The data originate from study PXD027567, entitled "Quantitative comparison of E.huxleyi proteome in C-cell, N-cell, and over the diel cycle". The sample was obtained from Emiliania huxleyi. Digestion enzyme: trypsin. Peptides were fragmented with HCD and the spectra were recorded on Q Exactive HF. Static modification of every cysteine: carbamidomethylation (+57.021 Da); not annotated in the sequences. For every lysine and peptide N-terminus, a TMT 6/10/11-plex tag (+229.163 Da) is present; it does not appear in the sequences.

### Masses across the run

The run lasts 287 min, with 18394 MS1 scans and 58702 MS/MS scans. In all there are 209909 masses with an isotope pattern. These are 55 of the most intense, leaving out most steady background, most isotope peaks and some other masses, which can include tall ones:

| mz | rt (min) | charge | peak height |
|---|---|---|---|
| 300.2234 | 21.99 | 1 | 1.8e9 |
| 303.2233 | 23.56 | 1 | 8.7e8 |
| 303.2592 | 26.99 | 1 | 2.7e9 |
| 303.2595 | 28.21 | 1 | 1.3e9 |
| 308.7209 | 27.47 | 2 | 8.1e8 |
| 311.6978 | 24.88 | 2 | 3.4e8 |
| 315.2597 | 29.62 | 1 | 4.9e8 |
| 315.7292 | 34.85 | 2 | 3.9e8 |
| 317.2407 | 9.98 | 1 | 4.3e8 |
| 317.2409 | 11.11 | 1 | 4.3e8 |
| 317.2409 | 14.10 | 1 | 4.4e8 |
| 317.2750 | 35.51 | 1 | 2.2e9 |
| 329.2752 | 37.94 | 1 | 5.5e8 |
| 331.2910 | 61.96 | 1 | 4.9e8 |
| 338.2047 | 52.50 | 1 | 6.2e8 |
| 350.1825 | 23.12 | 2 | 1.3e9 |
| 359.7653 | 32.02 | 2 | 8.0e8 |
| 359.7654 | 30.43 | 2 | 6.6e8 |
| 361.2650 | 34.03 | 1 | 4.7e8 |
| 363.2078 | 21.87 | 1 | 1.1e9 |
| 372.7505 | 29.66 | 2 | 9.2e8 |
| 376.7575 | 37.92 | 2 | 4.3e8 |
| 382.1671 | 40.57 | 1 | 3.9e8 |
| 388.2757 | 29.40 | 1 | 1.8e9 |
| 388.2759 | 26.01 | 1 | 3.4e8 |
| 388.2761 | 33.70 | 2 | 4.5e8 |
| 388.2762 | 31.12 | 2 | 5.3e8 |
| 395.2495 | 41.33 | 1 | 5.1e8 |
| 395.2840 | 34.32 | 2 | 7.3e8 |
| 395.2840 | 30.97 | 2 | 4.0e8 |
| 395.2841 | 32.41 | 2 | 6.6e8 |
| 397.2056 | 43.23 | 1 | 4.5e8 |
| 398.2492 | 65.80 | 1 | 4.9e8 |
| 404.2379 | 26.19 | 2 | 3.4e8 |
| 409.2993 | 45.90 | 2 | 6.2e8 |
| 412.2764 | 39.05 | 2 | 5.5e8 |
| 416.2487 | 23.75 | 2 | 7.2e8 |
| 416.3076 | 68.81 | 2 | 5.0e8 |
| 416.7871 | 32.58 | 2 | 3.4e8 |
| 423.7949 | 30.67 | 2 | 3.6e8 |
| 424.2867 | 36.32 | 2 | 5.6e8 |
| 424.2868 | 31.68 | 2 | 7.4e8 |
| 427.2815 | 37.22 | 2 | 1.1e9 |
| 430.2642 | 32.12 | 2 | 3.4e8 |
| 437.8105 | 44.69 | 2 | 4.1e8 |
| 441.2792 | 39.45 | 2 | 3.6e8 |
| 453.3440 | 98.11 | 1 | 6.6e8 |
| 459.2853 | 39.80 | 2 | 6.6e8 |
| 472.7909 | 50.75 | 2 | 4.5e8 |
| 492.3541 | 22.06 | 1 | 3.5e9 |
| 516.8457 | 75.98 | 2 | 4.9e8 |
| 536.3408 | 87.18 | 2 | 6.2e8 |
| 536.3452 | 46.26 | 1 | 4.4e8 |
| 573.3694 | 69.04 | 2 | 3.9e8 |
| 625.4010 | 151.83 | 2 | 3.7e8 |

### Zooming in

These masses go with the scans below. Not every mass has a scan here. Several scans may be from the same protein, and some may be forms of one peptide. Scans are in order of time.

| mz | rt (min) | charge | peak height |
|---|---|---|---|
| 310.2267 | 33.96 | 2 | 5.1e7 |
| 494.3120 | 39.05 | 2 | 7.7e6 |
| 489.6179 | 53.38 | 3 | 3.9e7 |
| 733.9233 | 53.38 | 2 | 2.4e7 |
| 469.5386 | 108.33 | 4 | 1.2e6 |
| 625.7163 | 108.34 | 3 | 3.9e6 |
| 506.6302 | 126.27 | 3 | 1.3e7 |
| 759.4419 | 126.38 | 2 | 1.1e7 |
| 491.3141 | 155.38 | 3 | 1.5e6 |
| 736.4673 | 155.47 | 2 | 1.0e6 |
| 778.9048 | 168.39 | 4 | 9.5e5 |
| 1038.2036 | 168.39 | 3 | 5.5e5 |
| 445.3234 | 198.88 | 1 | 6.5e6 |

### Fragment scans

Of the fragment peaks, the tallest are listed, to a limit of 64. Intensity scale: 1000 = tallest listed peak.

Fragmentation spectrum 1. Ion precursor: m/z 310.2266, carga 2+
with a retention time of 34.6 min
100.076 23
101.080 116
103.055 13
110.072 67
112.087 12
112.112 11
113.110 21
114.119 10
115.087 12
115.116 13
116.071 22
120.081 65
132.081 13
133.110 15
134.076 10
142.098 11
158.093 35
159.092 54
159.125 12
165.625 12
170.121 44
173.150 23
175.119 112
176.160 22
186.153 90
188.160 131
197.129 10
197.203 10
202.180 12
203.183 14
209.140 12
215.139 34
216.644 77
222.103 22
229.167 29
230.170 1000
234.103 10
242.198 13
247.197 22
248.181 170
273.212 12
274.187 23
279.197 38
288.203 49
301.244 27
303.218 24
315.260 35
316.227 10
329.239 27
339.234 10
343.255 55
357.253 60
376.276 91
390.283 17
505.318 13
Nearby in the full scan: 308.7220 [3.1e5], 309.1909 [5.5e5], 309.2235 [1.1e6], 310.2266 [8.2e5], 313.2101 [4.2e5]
Ions assigned: -
Suggested sequence: not identified

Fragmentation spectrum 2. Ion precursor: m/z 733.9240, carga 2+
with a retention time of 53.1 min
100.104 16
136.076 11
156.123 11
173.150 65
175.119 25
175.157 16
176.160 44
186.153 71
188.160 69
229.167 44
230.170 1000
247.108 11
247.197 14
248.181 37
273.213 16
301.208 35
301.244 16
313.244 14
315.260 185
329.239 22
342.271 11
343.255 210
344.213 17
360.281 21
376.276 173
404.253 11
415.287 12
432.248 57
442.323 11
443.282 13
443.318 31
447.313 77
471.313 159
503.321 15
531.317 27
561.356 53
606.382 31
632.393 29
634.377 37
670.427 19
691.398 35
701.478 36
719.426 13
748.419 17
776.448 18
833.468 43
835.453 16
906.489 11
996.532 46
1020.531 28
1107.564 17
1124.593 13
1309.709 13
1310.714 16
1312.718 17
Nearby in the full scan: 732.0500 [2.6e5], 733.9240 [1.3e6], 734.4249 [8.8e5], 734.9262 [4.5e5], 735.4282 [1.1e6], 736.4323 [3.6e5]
Ions assigned: y1 +K 376.276; y2 +A 447.313; y3 +N 561.356; y4 +A 632.393; y5 +S 719.426; y6 +G 776.448; y7 +G 833.468; y8 +Y 996.532; y9 +Q 1124.593; b1 +I 343.255; b2 +Q 471.313; b3 +Y 634.377; b4 +G 691.398; b5 +G 748.419; b6 +S 835.453; b7 +A 906.489; b8 +N 1020.531; y9-NH3 1107.564; a1 315.260; a2 443.318; a3 606.382; imm. Y 136.076; cleaved tag 230.170
Suggested sequence: IQYGGSANAK
Chance of being right: 0.99

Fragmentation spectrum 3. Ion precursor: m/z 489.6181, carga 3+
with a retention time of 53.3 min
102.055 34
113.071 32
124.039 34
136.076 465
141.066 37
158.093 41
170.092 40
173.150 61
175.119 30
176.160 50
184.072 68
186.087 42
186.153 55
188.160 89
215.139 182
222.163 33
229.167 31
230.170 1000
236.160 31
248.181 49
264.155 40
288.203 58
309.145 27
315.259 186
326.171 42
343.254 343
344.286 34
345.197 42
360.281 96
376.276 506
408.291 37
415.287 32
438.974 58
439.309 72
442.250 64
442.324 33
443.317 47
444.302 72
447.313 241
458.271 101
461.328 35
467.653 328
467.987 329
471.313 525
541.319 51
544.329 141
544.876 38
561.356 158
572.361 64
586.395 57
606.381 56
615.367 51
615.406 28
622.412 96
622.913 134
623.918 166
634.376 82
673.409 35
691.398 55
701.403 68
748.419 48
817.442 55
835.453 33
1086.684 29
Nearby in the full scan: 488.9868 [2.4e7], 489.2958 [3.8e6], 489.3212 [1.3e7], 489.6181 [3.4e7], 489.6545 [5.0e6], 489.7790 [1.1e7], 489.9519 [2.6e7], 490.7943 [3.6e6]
The same neutral mass as scan 2, at another charge and at about the same time. Shared peaks include scan 2's b2, b3, b4, b5, b6, y1, y2 and y3.
Ions assigned: y1 +K 376.276; y2 +A 447.313; y3 +N 561.356; b1 +I 343.254; b2 +Q 471.313; b3 +Y 634.376; b4 +G 691.398; b5 +G 748.419; b6 +S 835.453; y3-NH3 544.329; y4-NH3 615.367; b6-H2O 817.442; a1 315.259; a2 443.317; a3 606.381; int(AN-CO) 158.093; int(AN) 186.087; imm. Y 136.076; cleaved tag 230.170
Suggested sequence: IQYGGSANAK
Chance of being right: 0.99

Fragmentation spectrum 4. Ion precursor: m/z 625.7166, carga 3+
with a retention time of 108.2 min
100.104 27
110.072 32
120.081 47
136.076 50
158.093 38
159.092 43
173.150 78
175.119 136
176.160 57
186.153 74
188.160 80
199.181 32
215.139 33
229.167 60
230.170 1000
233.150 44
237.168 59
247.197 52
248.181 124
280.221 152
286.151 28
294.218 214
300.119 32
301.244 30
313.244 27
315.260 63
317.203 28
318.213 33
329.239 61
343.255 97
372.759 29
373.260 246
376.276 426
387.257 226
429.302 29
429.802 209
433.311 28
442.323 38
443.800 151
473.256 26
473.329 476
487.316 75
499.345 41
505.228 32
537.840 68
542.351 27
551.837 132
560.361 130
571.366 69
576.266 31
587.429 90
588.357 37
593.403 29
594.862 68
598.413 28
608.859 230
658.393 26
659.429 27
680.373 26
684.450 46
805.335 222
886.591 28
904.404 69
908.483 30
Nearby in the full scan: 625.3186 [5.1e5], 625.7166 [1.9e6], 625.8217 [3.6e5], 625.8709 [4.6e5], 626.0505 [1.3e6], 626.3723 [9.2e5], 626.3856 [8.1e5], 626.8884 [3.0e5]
Ions assigned: y1 +K 376.276; y2 +P 473.329; y2++ 237.168; y3 +S 560.361; y4 +V 659.429; b1 +K 587.429; b1++ 294.218; b2++ +W 387.257; b3 +I 886.591; b3++ 443.800; b4++ +S 487.316; b5++ +E 551.837; b6++ +N 608.859; b7++ +V 658.393; y3-H2O 542.351; imm. W 159.092; cleaved tag 230.170
Suggested sequence: KWISENVSPK
Chance of being right: 0.99

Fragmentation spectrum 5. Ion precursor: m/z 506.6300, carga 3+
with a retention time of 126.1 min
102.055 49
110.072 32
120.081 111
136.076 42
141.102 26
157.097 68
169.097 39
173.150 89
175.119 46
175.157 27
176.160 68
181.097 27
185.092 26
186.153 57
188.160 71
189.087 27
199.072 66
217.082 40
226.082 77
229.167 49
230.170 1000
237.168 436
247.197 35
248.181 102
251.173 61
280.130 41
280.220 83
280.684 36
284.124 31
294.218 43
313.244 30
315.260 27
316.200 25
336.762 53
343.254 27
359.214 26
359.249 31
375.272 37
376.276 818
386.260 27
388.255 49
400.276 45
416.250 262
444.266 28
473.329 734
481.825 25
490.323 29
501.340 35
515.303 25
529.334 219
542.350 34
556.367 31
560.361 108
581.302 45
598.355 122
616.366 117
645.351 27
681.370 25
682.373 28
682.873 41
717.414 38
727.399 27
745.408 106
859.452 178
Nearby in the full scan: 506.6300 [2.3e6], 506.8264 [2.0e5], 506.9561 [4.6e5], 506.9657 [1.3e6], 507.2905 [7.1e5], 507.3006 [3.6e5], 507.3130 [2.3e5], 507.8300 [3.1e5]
Against scan 4, this peptide measures about 357.26 Da lighter. Shared peaks include scan 4's y1, y2, y2++ and y3. Shifted by that mass: scan 4's b3 to 529.334 (b2 here).
Ions assigned: y1 +K 376.276; y2 +P 473.329; y2++ 237.168; y3 +S 560.361; y3++ 280.684; b1 +W 416.250; b2 +I 529.334; b3 +S 616.366; b4 +E 745.408; b5 +N 859.452; y1-NH3 359.249; y3-H2O 542.350; b3-H2O 598.355; b4-H2O 727.399; a1 388.255; a2 501.340; a4 717.414; int(SP-CO) 157.097; int(SP) 185.092; int(SE-CO) 189.087; int(SE-H2O) 199.072; int(SE) 217.082; imm. E 102.055; cleaved tag 230.170
Suggested sequence: WISENVSPK
Chance of being right: 0.99

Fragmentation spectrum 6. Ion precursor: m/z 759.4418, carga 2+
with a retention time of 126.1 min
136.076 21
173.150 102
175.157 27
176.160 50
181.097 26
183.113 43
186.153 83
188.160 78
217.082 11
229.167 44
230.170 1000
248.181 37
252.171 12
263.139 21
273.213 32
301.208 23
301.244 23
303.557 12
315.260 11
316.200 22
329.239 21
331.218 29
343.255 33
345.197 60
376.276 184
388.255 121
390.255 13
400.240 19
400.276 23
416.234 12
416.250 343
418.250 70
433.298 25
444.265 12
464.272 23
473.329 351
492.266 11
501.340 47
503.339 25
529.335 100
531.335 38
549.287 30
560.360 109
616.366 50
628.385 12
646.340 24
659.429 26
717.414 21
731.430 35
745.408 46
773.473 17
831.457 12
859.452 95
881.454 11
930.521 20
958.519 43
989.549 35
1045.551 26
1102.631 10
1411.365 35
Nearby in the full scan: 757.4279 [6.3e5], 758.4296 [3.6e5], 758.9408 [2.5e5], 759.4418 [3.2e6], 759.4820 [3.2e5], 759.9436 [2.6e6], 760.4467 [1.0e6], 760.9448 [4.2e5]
The same neutral mass as scan 5, in a different charge state and at about the same time. Shared peaks include scan 5's b1, b2, b3, b4, b5, y1, y2 and y3.
Ions assigned: y1 +K 376.276; y2 +P 473.329; y3 +S 560.360; y4 +V 659.429; y5 +N 773.473; y7 +SE 989.549; y8 +I 1102.631; b1 +W 416.250; b2 +I 529.335; b3 +S 616.366; b4 +E 745.408; b5 +N 859.452; b6 +V 958.519; b7 +S 1045.551; a1 388.255; a2 501.340; a4 717.414; a5 831.457; a6 930.521; int(SE) 217.082; cleaved tag 230.170
Suggested sequence: WISENVSPK
Chance of being right: 0.99

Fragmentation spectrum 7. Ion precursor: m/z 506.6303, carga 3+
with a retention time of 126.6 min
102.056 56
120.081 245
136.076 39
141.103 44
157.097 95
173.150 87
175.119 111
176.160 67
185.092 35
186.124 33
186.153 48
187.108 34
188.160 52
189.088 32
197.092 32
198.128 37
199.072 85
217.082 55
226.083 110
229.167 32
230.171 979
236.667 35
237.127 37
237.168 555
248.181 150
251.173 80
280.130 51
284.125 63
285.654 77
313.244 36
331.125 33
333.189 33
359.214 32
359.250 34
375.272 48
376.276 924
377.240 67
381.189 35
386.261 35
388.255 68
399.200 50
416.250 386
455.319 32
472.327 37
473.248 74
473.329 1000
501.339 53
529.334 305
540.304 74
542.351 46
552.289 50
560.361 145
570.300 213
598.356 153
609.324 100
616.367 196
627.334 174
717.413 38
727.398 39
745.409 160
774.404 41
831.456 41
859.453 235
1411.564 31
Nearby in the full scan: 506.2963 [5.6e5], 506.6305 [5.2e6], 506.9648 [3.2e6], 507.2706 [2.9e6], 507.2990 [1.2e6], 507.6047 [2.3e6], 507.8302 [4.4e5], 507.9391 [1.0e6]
Same neutral mass as scan 6, at another charge and at about the same time. Shared peaks include that scan's b1, b2, b3, b4, b5, y1, y2 and y3.
Ions assigned: y1 +K 376.276; y2 +P 473.329; y2++ 237.168; y3 +S 560.361; b1 +W 416.250; b2 +I 529.334; b3 +S 616.367; b4 +E 745.409; b5 +N 859.453; y1-NH3 359.250; y2-H2O 455.319; y3-H2O 542.351; b3-H2O 598.356; b4-H2O 727.398; a1 388.255; a2 501.339; a4 717.413; a5 831.456; int(SP-CO) 157.097; int(SP) 185.092; int(VS) 187.108; int(SE-CO) 189.088; int(SE-H2O) 199.072; int(SE) 217.082; int(SEN) 331.125; imm. E 102.056; cleaved tag 230.171
Suggested sequence: WISENVSPK
Chance of being right: 0.99

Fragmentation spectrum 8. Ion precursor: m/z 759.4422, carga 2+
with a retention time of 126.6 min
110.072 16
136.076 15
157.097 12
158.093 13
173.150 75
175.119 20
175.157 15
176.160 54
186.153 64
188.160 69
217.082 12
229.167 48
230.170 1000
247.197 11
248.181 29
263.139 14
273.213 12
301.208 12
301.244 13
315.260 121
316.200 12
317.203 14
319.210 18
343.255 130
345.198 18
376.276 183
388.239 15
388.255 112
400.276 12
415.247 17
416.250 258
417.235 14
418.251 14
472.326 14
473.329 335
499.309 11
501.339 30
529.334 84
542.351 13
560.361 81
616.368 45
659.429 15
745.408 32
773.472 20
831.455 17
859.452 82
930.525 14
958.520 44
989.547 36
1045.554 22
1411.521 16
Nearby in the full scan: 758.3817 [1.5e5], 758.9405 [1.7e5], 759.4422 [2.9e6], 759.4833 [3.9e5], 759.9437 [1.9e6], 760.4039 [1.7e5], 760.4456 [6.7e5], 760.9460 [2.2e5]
The same neutral mass as scan 7, at another charge and at about the same time. Shared peaks include that scan's b1, b2, b3, b4, b5, y1, y2 and y3.
Ions assigned: y1 +K 376.276; y2 +P 473.329; y3 +S 560.361; y4 +V 659.429; y5 +N 773.472; y7 +SE 989.547; b1 +W 416.250; b2 +I 529.334; b3 +S 616.368; b4 +E 745.408; b5 +N 859.452; b6 +V 958.520; b7 +S 1045.554; y3-H2O 542.351; a1 388.255; a2 501.339; a5 831.455; a6 930.525; int(SE) 217.082; cleaved tag 230.170
Suggested sequence: WISENVSPK
Chance of being right: 0.99

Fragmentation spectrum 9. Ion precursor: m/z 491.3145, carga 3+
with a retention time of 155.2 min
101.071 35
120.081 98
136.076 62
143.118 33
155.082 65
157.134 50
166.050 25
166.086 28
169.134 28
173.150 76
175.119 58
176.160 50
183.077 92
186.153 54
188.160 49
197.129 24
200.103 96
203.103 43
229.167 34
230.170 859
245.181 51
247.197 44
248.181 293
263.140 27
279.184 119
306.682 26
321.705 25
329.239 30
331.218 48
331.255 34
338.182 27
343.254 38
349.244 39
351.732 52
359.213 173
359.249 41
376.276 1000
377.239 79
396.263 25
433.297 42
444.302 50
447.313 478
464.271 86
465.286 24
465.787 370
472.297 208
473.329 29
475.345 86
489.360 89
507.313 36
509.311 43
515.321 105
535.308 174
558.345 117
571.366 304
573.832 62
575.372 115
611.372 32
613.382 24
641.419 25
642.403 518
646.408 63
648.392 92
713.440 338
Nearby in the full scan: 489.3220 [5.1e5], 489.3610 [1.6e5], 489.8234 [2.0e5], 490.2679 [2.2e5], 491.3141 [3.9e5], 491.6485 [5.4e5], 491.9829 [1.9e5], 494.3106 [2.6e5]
Ions assigned: y1 +K 376.276; y2 +A 447.313; y3 +Q 575.372; y4 +A 646.408; b1 +E 359.213; b2 +I 472.297; b3 +V 571.366; b4 +A 642.403; b5 +A 713.440; y1-NH3 359.249; y3-NH3 558.345; a1 331.218; a2 444.302; int(AQ) 200.103; imm. Q 101.071; cleaved tag 230.170
Suggested sequence: EIVAAIAQAK
Chance of being right: 0.99

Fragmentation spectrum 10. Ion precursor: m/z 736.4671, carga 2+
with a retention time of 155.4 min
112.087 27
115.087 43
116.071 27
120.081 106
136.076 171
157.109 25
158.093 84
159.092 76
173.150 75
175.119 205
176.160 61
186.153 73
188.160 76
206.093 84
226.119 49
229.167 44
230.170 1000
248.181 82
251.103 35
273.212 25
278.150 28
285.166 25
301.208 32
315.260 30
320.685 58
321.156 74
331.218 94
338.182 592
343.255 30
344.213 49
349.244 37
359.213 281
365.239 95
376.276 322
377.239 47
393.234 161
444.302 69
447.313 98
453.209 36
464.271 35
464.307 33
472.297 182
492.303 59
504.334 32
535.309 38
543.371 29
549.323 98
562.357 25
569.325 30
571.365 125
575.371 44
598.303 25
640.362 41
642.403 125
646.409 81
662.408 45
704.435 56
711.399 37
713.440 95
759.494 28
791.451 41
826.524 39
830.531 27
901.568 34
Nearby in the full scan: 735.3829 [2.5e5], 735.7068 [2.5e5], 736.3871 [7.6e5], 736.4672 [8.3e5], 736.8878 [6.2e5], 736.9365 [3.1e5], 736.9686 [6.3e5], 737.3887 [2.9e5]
The same neutral mass as scan 9, at another charge and at about the same time. Shared peaks include that scan's b2, b3, b4, b5, y1, y2, y3 and y4.
Ions assigned: y1 +K 376.276; y2 +A 447.313; y3 +Q 575.371; y4 +A 646.409; y5 +I 759.494; y6 +A 830.531; y7 +A 901.568; b1 +E 359.213; b2 +I 472.297; b3 +V 571.365; b4 +A 642.403; b5 +A 713.440; b6 +I 826.524; a1 331.218; a2 444.302; a3 543.371; cleaved tag 230.170
Suggested sequence: EIVAAIAQAK
Chance of being right: 0.99

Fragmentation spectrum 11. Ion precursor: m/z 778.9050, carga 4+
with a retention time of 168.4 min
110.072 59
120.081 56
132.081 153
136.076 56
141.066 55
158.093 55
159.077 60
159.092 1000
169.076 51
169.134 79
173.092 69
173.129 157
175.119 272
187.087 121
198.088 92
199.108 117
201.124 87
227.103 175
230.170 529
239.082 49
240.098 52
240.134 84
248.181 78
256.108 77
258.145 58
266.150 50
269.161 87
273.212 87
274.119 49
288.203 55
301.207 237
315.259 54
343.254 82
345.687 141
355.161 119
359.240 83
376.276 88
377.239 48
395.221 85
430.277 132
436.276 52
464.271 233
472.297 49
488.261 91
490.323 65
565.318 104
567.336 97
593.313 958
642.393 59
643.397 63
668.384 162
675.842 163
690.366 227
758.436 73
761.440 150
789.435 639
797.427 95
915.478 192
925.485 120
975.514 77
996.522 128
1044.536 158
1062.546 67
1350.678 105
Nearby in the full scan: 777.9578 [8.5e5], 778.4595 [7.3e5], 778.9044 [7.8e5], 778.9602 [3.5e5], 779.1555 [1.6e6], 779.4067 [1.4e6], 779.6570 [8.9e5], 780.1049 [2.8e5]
Ions assigned: y1 +R 175.119; y2 +I 288.203; y3 +A 359.240; y4 +A 430.277; y5 +H 567.336; y6 +T 668.384; y7 +E 797.427; y8 +Q 925.485; y9 +A 996.522; y12 +PEQ 1350.678; y12++ 675.842; b1 +A 301.207; b2 +Y 464.271; b3 +E 593.313; b4 +P 690.366; b5 +V 789.435; b6 +W 975.514; b7 +S 1062.546; y1-NH3 158.093; b7-H2O 1044.536; a1 273.212; a2 436.276; a3 565.318; a5 761.440; int(GT-H2O) 141.066; int(GT) 159.077; int(TA) 173.092; int(SI-CO) 173.129; int(TP) 199.108; int(SI) 201.124; int(EP) 227.103; int(SIG-H2O) 240.134; int(WS-H2O) 256.108; int(SIG) 258.145; int(WS) 274.119; int(PEQ) 355.161; imm. H 110.072; imm. Y 136.076; imm. W 159.092; cleaved tag 230.170
Suggested sequence: AYEPVWSIGTGVTATPEQAQETHAAIR
Chance of being right: 0.99

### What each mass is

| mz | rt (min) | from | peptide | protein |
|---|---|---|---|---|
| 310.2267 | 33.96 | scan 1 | no label | - |
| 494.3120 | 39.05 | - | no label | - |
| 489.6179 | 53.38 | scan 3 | IQYGGSANAK | Triosephosphate isomerase (R1BAE6) |
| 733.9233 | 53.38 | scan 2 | IQYGGSANAK | Triosephosphate isomerase (R1BAE6) |
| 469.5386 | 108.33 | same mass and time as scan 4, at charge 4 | KWISENVSPK | Triosephosphate isomerase (R1BAE6) |
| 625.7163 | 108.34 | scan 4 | KWISENVSPK | Triosephosphate isomerase (R1BAE6) |
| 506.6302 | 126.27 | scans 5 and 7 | WISENVSPK | Triosephosphate isomerase (R1BAE6) |
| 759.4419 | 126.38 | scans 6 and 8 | WISENVSPK | Triosephosphate isomerase (R1BAE6) |
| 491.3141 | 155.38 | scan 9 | EIVAAIAQAK | Triosephosphate isomerase (R1BAE6) |
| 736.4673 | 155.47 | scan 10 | EIVAAIAQAK | Triosephosphate isomerase (R1BAE6) |
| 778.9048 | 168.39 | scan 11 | AYEPVWSIGTGVTATPEQAQETHAAIR | Triosephosphate isomerase (R1BAE6) |
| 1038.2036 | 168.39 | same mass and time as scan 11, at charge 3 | AYEPVWSIGTGVTATPEQAQETHAAIR | Triosephosphate isomerase (R1BAE6) |
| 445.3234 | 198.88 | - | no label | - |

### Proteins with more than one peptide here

- Scans 2, 3, 4, 5, 6, 7, 8, 9, 10 and 11: 5 peptides of Triosephosphate isomerase (EMIHUDRAFT_446527, R1BAE6). These scans cover residues 168-204, 211-220 and 247-256 of its 258 residues.